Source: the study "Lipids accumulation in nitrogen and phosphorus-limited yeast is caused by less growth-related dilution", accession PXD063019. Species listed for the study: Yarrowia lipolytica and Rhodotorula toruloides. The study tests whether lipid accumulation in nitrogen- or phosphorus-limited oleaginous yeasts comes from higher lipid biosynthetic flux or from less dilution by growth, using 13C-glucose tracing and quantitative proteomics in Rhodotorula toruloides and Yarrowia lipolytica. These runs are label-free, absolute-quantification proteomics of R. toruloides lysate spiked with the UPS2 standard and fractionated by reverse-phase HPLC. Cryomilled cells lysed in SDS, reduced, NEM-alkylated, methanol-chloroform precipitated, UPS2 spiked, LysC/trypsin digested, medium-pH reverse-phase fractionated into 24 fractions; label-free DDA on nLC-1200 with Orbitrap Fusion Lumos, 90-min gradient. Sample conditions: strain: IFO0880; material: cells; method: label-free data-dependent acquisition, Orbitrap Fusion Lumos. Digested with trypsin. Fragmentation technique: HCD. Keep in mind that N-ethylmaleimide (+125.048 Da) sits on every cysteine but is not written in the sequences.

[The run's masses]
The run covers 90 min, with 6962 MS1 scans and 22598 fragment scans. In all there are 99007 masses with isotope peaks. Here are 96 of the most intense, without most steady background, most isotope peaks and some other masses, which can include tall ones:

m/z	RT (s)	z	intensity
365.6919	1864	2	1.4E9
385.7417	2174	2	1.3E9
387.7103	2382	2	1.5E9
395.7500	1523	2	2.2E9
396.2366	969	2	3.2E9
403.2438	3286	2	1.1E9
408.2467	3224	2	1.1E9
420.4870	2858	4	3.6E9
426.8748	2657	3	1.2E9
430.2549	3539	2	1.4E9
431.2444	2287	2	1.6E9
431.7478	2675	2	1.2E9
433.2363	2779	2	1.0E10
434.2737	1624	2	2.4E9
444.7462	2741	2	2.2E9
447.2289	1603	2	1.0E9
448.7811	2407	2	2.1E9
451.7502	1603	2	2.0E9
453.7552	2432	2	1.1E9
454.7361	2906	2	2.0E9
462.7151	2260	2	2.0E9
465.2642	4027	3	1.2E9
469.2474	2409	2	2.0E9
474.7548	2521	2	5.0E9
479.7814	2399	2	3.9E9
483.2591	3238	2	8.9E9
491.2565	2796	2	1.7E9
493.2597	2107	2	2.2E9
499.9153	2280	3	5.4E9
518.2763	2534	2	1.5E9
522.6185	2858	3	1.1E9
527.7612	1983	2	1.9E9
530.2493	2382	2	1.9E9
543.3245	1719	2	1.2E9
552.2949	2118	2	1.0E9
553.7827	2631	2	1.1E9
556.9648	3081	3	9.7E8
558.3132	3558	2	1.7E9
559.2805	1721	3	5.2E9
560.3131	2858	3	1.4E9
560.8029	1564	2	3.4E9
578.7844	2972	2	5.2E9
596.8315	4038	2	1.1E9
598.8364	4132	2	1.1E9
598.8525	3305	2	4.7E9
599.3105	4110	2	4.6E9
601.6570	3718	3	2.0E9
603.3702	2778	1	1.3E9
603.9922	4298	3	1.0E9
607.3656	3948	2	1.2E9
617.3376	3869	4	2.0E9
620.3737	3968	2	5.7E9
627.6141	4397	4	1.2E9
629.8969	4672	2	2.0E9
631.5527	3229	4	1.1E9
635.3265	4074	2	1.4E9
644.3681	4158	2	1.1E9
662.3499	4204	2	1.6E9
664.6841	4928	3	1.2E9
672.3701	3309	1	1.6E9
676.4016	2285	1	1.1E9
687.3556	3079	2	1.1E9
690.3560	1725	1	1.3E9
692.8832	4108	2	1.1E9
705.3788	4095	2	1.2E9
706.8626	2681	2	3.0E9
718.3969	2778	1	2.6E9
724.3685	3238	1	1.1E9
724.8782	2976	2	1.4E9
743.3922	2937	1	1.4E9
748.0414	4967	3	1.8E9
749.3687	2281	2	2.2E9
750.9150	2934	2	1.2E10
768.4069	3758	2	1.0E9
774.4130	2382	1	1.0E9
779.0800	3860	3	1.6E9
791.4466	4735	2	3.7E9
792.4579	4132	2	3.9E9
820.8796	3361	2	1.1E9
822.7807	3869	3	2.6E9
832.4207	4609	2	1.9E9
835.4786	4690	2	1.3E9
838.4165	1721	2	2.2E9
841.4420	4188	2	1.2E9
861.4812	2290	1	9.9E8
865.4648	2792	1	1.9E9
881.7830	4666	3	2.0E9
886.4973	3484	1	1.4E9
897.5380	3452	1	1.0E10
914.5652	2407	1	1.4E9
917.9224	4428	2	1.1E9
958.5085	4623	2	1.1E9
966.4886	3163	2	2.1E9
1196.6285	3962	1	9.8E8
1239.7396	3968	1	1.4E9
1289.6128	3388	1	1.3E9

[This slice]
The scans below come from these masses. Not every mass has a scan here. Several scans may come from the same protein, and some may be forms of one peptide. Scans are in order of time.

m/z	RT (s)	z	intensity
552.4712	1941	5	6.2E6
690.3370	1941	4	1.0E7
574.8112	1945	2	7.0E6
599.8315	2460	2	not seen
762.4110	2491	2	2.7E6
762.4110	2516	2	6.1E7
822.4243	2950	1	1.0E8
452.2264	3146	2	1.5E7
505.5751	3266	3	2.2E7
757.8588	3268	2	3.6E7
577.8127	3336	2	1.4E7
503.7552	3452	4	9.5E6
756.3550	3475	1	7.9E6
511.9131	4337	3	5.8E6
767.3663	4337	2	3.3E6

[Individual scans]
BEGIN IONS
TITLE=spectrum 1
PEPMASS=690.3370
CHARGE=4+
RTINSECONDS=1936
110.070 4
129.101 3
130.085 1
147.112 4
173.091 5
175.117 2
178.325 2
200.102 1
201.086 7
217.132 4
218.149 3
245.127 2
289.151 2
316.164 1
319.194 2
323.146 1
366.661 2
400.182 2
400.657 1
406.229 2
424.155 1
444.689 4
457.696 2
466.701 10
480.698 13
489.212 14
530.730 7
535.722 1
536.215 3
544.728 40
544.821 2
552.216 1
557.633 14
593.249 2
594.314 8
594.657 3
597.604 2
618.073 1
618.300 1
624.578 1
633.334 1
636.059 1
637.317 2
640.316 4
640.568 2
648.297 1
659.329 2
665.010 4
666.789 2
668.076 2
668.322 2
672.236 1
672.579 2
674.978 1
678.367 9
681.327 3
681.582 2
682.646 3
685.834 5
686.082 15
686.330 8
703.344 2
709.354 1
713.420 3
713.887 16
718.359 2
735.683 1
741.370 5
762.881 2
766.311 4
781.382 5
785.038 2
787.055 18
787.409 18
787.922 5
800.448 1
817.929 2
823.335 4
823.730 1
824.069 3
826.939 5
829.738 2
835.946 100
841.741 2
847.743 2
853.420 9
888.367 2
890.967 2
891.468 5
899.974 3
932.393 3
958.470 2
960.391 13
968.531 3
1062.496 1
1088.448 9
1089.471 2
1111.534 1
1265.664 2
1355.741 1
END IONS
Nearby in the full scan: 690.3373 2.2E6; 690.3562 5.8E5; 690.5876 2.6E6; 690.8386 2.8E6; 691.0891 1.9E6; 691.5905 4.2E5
Suggested sequence: AEAQHNDGHQPFAGSSRPASPPLSTAK
Certainty: secure
Other possibilities: -
Annotation:
  147.112 y1
  218.149 y2
  319.194 y3
  406.229 y4
  713.420 y7
  800.448 y8
  968.531 y10
  1355.741 y14
  678.367 y14^2
  713.887 y15^2
  787.409 y16^2
  835.946 y17^2
  557.633 y17^3
  899.974 y18^2
  665.010 y20^3
  703.344 y21^3
  1111.534 y22^2
  741.370 y22^3
  787.055 y23^3
  829.738 y24^3
  853.420 y25^3
  640.316 y25^4
  672.579 y26^4
  201.086 b2
  400.182 b4
  766.311 b7
  823.335 b8
  960.391 b9
  480.698 b9^2
  1088.448 b10
  544.728 b10^2
  593.249 b11^2
  666.789 b12^2
  597.604 b17^3
  682.646 b20^3
  785.038 b23^3
  847.743 b25^3
  129.101 y1-H2O
  130.085 y1-NH3
  826.939 y17-H2O^2
  890.967 y18-H2O^2
  891.468 y18-NH3^2
  535.722 b10-H2O^2
  536.215 b10-NH3^2
  173.091 a2
  932.393 a9
  685.834 p-H2O^4
  686.082 p-NH3^4
  200.102 internal AQ
  217.132 internal PF-CO
  245.127 internal PF
  316.164 internal PFA
  323.146 internal GHQ
  424.155 internal HNDG
  110.070 immonium H
  640.568 y25^4 iso1
  686.330 p-NH3^4 iso1

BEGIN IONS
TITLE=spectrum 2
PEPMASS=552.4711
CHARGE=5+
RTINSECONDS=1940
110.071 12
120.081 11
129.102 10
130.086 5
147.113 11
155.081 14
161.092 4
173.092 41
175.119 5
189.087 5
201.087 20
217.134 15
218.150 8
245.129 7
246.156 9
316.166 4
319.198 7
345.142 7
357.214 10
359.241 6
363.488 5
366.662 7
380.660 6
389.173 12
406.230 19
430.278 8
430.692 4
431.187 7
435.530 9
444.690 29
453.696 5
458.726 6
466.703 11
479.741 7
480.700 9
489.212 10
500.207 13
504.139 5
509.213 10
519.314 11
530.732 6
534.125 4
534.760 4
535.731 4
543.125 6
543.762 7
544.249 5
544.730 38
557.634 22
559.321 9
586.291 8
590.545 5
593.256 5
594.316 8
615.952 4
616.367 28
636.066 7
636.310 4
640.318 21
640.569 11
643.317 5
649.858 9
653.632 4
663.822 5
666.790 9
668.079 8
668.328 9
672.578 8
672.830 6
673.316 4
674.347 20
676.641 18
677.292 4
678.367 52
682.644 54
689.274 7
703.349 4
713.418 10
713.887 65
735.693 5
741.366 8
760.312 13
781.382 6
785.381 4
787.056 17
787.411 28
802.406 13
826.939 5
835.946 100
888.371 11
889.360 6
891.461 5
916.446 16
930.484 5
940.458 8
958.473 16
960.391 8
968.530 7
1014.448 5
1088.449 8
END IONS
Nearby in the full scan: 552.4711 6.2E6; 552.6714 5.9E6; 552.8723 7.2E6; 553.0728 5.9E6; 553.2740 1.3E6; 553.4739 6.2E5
The same neutral mass as scan 1, at another charge and at about the same time. The peaks in common include that scan's y7, y14^2, y15^2, y17^2, y17^3, y21^3, y22^3 and y23^3.
Suggested sequence: AEAQHNDGHQPFAGSSRPASPPLSTAK
Certainty: secure
Other possibilities: -
Annotation:
  147.113 y1
  218.150 y2
  319.198 y3
  406.230 y4
  519.314 y5
  616.367 y6
  713.418 y7
  357.214 y7^2
  649.858 y13^2
  678.367 y14^2
  713.887 y15^2
  835.946 y17^2
  557.634 y17^3
  703.349 y21^3
  741.366 y22^3
  787.056 y23^3
  201.087 b2
  960.391 b9
  480.700 b9^2
  1088.449 b10
  544.730 b10^2
  363.488 b10^3
  593.256 b11^2
  666.790 b12^2
  653.632 b19^3
  682.644 b20^3
  129.102 y1-H2O
  130.086 y1-NH3
  826.939 y17-H2O^2
  891.461 y18-NH3^2
  1014.448 b20-H2O^2
  173.092 a2
  161.092 internal ST-CO
  189.087 internal ST
  217.134 internal PF-CO
  245.129 internal PF
  316.166 internal PFA
  110.071 immonium H
  120.081 immonium F

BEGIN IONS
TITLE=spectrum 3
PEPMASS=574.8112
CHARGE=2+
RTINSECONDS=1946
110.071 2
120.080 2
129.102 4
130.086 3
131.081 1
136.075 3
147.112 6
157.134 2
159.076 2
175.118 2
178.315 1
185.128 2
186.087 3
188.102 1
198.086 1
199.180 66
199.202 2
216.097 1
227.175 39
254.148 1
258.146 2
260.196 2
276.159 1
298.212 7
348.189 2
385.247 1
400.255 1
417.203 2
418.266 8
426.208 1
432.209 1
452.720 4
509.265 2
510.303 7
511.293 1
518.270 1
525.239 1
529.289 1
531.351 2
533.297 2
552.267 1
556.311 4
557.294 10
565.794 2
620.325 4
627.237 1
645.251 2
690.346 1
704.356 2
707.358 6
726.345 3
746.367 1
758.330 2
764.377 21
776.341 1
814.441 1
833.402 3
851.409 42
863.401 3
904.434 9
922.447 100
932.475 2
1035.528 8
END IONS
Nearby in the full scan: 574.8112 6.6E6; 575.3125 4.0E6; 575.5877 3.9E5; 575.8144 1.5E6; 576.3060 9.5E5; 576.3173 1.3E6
Suggested sequence: LLASGSSDGTIK
Certainty: secure
Other possibilities: -
Annotation:
  147.112 y1
  260.196 y2
  418.266 y4
  533.297 y5
  620.325 y6
  707.358 y7
  764.377 y8
  851.409 y9
  426.208 y9^2
  922.447 y10
  1035.528 y11
  518.270 y11^2
  227.175 b2
  298.212 b3
  385.247 b4
  129.102 y1-H2O
  130.086 y1-NH3
  400.255 y4-H2O
  746.367 y8-H2O
  833.402 y9-H2O
  417.203 y9-H2O^2
  904.434 y10-H2O
  452.720 y10-H2O^2
  509.265 y11-H2O^2
  199.180 a2
  131.081 internal AS-CO
  157.134 internal LA-CO
  159.076 internal AS
  185.128 internal LA
  198.086 internal ASG-H2O
  216.097 internal ASG

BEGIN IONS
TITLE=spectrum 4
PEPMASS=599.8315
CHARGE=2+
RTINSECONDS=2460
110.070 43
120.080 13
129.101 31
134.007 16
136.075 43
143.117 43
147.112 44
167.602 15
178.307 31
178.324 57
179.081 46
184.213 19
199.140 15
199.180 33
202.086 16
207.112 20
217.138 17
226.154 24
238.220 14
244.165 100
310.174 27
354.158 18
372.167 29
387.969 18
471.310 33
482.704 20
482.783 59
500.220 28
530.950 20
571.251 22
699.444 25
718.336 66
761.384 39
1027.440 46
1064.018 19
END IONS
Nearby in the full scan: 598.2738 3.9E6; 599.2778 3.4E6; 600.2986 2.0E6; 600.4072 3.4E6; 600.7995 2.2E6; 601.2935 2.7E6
Suggested sequence: SFHQAISALPK
Certainty: probable
Other possibilities: -
Annotation:
  147.112 y1
  244.165 y2
  699.444 y7
  482.783 y9^2
  372.167 b3
  500.220 b4
  571.251 b5
  129.101 y1-H2O
  226.154 y2-H2O
  354.158 b3-H2O
  207.112 a2
  110.070 immonium H
  120.080 immonium F

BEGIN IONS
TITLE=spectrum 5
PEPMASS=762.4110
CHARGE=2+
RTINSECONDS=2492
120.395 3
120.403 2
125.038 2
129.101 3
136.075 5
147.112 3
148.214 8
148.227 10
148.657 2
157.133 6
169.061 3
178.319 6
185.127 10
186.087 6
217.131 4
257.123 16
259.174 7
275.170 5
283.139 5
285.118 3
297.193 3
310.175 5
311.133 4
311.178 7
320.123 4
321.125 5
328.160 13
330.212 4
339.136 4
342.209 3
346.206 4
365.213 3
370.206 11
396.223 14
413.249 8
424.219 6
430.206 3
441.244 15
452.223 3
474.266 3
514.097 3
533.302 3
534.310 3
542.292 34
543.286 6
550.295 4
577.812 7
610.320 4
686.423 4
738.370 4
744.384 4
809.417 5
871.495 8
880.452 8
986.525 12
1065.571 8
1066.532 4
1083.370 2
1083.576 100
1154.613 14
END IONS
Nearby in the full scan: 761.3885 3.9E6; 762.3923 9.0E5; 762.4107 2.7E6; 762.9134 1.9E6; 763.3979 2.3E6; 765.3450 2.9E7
Suggested sequence: LAGQAPDGQVLQAAGK
Certainty: secure
Other possibilities: -
Annotation:
  147.112 y1
  275.170 y3
  346.206 y4
  474.266 y5
  686.423 y7
  871.495 y9
  986.525 y10
  1083.576 y11
  542.292 y11^2
  1154.613 y12
  577.812 y12^2
  185.127 b2
  370.206 b4
  441.244 b5
  129.101 y1-H2O
  1065.571 y11-H2O
  424.219 b5-NH3
  157.133 a2
  413.249 a5
  186.087 internal GQ
  257.123 internal AGQ
  328.160 internal AGQA
  610.320 internal PDGQVL

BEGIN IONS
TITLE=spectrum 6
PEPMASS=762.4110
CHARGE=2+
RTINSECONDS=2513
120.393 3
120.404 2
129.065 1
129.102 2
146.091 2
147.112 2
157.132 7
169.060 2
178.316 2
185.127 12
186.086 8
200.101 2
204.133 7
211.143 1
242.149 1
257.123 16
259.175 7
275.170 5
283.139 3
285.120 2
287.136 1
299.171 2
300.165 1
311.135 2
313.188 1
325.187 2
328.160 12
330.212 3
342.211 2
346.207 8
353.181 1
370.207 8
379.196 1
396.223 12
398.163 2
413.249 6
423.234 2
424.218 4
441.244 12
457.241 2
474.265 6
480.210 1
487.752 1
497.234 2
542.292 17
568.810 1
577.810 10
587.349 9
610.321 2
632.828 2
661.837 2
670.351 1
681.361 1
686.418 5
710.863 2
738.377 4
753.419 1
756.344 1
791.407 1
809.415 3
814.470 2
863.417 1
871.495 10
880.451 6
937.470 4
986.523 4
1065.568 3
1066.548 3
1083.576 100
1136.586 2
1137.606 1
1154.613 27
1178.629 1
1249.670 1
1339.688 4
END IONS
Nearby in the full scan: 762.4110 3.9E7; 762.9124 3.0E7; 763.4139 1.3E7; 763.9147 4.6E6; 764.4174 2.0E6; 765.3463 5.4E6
The same precursor as scan 5 and at about the same time. The peaks in common include scan 5's y5, y7, y9, y10, y11, y11^2, y12 and y12^2.
Suggested sequence: LAGQAPDGQVLQAAGK
Certainty: secure
Other possibilities: -
Annotation:
  147.112 y1
  204.133 y2
  275.170 y3
  346.207 y4
  474.265 y5
  587.349 y6
  686.418 y7
  814.470 y8
  871.495 y9
  986.523 y10
  1083.576 y11
  542.292 y11^2
  1154.613 y12
  577.810 y12^2
  1339.688 y14
  670.351 y14^2
  185.127 b2
  242.149 b3
  370.207 b4
  441.244 b5
  937.470 b10
  129.102 y1-H2O
  457.241 y5-NH3
  1065.568 y11-H2O
  1066.548 y11-NH3
  568.810 y12-H2O^2
  632.828 y13-H2O^2
  661.837 y14-NH3^2
  353.181 b4-NH3
  423.234 b5-H2O
  424.218 b5-NH3
  157.132 a2
  342.211 a4
  413.249 a5
  129.065 internal AG
  186.086 internal GQ
  200.101 internal QA
  257.123 internal AGQ
  313.188 internal LQA
  328.160 internal AGQA
  398.163 internal PDGQ
  497.234 internal PDGQV
  610.321 internal PDGQVL

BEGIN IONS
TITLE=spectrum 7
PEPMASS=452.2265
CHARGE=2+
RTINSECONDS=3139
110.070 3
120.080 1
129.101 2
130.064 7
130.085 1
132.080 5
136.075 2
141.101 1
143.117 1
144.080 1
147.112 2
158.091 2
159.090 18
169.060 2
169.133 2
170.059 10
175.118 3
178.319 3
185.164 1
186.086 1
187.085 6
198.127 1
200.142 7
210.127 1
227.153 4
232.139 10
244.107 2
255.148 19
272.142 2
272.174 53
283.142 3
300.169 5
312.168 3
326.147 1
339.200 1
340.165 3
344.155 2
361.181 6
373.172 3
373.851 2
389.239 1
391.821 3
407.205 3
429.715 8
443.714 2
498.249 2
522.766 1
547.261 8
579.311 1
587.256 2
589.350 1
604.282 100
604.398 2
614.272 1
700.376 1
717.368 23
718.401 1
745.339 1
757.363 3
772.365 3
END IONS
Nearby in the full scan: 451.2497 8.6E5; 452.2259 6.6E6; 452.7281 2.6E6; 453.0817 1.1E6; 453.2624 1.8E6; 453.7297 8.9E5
Suggested sequence: WIGWEGR
Certainty: secure
Other possibilities: -
Annotation:
  175.118 y1
  232.139 y2
  361.181 y3
  547.261 y4
  604.282 y5
  717.368 y6
  300.169 b2
  158.091 y1-NH3
  344.155 y3-NH3
  587.256 y5-NH3
  272.174 a2
  443.714 p-NH3^2
  244.107 internal GW
  159.090 immonium W

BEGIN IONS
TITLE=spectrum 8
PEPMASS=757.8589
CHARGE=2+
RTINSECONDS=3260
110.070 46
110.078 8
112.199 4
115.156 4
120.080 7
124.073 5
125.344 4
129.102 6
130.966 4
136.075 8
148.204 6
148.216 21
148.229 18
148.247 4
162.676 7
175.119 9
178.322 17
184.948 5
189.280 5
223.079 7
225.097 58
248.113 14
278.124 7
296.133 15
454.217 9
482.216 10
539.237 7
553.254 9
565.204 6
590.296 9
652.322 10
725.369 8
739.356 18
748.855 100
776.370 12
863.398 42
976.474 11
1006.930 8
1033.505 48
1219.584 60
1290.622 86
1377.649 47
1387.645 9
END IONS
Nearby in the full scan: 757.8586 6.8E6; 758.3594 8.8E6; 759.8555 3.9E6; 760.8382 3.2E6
Suggested sequence: HSAWGISWGETQR
Certainty: secure
Other possibilities: -
Annotation:
  175.119 y1
  590.296 y5
  776.370 y6
  863.398 y7
  976.474 y8
  1033.505 y9
  1219.584 y10
  1290.622 y11
  1377.649 y12
  225.097 b2
  296.133 b3
  482.216 b4
  539.237 b5
  652.322 b6
  739.356 b7
  278.124 b3-H2O
  454.217 b8-H2O^2
  748.855 p-H2O^2
  110.070 immonium H

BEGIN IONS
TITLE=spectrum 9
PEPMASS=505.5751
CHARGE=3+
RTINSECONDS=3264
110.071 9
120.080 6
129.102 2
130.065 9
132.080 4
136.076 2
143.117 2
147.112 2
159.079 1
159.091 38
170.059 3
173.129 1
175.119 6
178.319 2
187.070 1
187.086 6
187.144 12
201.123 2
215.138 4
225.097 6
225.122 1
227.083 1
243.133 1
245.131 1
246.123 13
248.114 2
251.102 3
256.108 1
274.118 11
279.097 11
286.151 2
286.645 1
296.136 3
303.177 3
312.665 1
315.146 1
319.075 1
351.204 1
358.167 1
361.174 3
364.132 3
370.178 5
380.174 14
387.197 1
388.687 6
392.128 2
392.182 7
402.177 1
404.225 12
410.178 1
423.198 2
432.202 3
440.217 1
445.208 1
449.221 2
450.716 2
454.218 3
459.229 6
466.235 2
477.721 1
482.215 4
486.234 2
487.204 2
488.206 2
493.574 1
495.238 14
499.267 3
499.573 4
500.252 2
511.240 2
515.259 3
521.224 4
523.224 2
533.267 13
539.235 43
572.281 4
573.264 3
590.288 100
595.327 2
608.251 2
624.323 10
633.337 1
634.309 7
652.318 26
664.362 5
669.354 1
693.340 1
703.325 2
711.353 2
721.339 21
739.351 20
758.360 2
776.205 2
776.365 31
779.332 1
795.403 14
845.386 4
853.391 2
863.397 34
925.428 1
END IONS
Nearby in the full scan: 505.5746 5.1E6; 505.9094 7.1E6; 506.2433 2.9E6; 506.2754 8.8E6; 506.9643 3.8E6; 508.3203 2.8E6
Same neutral mass as scan 8, at another charge and at about the same time. Shared peaks include scan 8's b4, b5, b6, b7, y1, y5, y6 and y7.
Suggested sequence: HSAWGISWGETQR
Certainty: secure
Other possibilities: -
Annotation:
  175.119 y1
  303.177 y2
  404.225 y3
  533.267 y4
  590.288 y5
  776.365 y6
  388.687 y6^2
  863.397 y7
  432.202 y7^2
  225.097 b2
  296.136 b3
  482.215 b4
  539.235 b5
  652.318 b6
  739.351 b7
  370.178 b7^2
  925.428 b8
  286.151 y2-NH3
  387.197 y3-NH3
  515.259 y4-H2O
  572.281 y5-H2O
  573.264 y5-NH3
  286.645 y5-H2O^2
  758.360 y6-H2O
  380.174 y6-NH3^2
  845.386 y7-H2O
  423.198 y7-H2O^2
  521.224 b5-H2O
  634.309 b6-H2O
  721.339 b7-H2O
  361.174 b7-H2O^2
  454.218 b8-H2O^2
  511.240 a5
  624.323 a6
  711.353 a7
  499.573 p-H2O^3
  173.129 internal IS-CO
  187.070 internal GE
  201.123 internal IS
  246.123 internal SW-CO
  256.108 internal SW-H2O
  274.118 internal SW
  315.146 internal AWG
  402.177 internal SAWG
  110.071 immonium H
  159.091 immonium W

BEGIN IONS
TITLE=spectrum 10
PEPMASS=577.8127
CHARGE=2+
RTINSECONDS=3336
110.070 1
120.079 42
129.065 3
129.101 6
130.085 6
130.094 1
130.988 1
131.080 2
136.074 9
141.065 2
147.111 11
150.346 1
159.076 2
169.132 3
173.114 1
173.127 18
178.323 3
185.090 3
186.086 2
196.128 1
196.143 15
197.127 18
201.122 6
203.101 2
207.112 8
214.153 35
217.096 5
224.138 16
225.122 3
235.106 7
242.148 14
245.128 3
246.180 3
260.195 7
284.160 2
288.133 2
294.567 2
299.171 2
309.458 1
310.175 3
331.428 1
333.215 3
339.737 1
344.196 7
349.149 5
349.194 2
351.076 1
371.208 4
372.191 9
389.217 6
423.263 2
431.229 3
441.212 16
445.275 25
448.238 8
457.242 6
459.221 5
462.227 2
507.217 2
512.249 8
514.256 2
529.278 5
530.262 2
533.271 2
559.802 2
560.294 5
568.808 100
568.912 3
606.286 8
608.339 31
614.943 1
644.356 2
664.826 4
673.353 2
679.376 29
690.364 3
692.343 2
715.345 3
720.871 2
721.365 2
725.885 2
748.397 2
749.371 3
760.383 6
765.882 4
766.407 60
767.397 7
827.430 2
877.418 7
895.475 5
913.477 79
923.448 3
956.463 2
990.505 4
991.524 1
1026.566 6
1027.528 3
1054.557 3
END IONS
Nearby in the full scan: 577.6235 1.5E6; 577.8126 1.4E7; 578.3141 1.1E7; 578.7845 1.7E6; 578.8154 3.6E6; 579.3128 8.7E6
Suggested sequence: QLFSAYGQLK
Certainty: secure
Other possibilities: -
Annotation:
  147.111 y1
  260.195 y2
  445.275 y4
  608.339 y5
  679.376 y6
  766.407 y7
  913.477 y8
  457.242 y8^2
  1026.566 y9
  242.148 b2
  389.217 b3
  129.101 y1-H2O
  130.085 y1-NH3
  748.397 y7-H2O
  895.475 y8-H2O
  448.238 y8-H2O^2
  224.138 b2-H2O
  225.122 b2-NH3
  371.208 b3-H2O
  372.191 b3-NH3
  459.221 b4-NH3
  529.278 b5-H2O
  530.262 b5-NH3
  692.343 b6-H2O
  877.418 b8-H2O
  990.505 b9-H2O
  214.153 a2
  568.808 p-H2O^2
  131.080 internal SA-CO
  141.065 internal SA-H2O
  159.076 internal SA
  186.086 internal GQ
  207.112 internal FS-CO
  217.096 internal FS-H2O
  235.106 internal FS
  299.171 internal GQL
  349.149 internal YGQ
  120.079 immonium F
  136.074 immonium Y

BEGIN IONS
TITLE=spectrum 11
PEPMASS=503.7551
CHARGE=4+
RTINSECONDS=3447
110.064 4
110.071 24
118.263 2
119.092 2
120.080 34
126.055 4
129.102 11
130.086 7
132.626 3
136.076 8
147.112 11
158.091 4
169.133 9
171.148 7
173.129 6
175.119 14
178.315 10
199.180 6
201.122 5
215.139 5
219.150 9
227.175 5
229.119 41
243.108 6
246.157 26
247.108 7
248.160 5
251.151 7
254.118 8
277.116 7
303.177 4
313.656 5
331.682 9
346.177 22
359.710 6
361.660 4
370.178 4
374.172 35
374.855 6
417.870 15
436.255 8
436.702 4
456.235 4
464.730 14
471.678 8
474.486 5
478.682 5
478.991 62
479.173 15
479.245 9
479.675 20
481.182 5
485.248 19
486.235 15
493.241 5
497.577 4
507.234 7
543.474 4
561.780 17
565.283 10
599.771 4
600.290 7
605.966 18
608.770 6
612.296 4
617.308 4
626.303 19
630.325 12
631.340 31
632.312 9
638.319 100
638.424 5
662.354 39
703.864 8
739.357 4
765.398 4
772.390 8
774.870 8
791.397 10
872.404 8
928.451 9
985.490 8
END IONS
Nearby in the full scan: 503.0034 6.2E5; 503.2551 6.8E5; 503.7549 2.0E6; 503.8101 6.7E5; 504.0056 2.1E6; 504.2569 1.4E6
Suggested sequence: VPGTNHFAFIHEPEAFAK
Certainty: secure
Other possibilities: -
Annotation:
  147.112 y1
  436.255 y4
  662.354 y6
  331.682 y6^2
  791.397 y7
  928.451 y8
  464.730 y8^2
  630.325 y11^2
  703.864 y12^2
  772.390 y13^2
  605.966 y16^3
  638.319 y17^3
  478.991 y17^4
  486.235 b9^2
  129.102 y1-H2O
  130.086 y1-NH3
  201.122 y2-NH3
  169.133 a2
  507.234 internal PGTNH
  110.071 immonium H
  120.080 immonium F
  479.245 y17^4 iso1

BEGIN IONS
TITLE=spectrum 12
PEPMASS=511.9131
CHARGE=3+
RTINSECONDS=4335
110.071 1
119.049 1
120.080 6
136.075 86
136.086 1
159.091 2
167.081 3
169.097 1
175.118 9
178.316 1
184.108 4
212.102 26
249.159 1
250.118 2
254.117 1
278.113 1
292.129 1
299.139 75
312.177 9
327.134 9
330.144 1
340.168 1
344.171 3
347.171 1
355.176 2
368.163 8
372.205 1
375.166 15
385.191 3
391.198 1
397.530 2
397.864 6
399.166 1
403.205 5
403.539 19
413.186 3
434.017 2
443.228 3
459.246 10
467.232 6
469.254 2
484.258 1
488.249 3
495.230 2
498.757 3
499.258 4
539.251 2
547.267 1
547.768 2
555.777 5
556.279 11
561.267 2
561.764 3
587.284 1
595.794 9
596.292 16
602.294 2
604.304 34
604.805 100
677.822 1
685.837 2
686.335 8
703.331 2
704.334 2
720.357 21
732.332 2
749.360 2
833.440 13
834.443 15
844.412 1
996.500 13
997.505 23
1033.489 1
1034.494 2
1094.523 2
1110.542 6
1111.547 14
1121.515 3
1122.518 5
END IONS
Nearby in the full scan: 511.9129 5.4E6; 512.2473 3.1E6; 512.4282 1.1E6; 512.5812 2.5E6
Suggested sequence: YYPNYLNFFHR
Certainty: secure
Other possibilities: -
Annotation:
  175.118 y1
  312.177 y2
  459.246 y3
  720.357 y5
  833.440 y6
  996.500 y7
  498.757 y7^2
  1110.542 y8
  555.777 y8^2
  604.304 y9^2
  403.205 y9^3
  685.837 y10^2
  327.134 b2
  703.331 y5-NH3
  547.267 y8-NH3^2
  595.794 y9-NH3^2
  299.139 a2
  184.108 internal PN-CO
  212.102 internal PN
  250.118 internal NY-CO
  278.113 internal NY
  375.166 internal YPN
  391.198 internal NYL
  488.249 internal PNYL
  602.294 internal PNYLN
  749.360 internal PNYLNF
  110.071 immonium H
  120.080 immonium F
  136.075 immonium Y
  499.258 y7^2 iso1
  547.768 y8-NH3^2 iso1

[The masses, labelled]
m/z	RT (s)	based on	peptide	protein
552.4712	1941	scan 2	AEAQHNDGHQPFAGSSRPASPPLSTAK	Alpha/Beta hydrolase fold (A0A2T0AGH7)
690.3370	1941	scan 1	AEAQHNDGHQPFAGSSRPASPPLSTAK	Alpha/Beta hydrolase fold (A0A2T0AGH7)
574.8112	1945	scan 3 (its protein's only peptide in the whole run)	LLASGSSDGTIK	WD repeat protein 61 (A0A511KG21) (rests on one peptide)
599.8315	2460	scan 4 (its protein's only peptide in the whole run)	SFHQAISALPK	Rho GTPase activation protein (A0A2T0AGP9) (rests on one peptide)
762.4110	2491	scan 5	LAGQAPDGQVLQAAGK	RRM domain-containing protein (A0A2S9ZZD8)
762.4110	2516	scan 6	LAGQAPDGQVLQAAGK	RRM domain-containing protein (A0A2S9ZZD8)
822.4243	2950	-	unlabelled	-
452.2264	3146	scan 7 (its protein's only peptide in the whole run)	WIGWEGR	Metaxin glutathione S-transferase domain-containing protein (A0A2S9ZW47) (rests on one peptide)
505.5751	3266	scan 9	HSAWGISWGETQR	Alpha/Beta hydrolase fold (A0A2T0AGH7)
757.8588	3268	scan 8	HSAWGISWGETQR	Alpha/Beta hydrolase fold (A0A2T0AGH7)
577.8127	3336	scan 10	QLFSAYGQLK	RRM domain-containing protein (A0A2S9ZZD8)
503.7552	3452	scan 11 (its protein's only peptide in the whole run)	VPGTNHFAFIHEPEAFAK	Proteophosphoglycan ppg4 (A0A2T0A4H9) (rests on one peptide)
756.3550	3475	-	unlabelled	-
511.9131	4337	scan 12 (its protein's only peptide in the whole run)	YYPNYLNFFHR	Uncharacterized protein (A0A2T0A656) (rests on one peptide)
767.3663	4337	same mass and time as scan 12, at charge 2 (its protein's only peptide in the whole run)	YYPNYLNFFHR	Uncharacterized protein (A0A2T0A656) (rests on one peptide)

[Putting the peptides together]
- Scans 1, 2, 8 and 9: 2 peptides of Alpha/Beta hydrolase fold (AAT19DRAFT_12513, A0A2T0AGH7). These scans cover residues 193-205 and 294-320 of its 494 residues.
- Scans 5, 6 and 10: 2 peptides of RRM domain-containing protein (AAT19DRAFT_10641, A0A2S9ZZD8). These scans cover residues 121-136 and 733-742 of its 822 residues.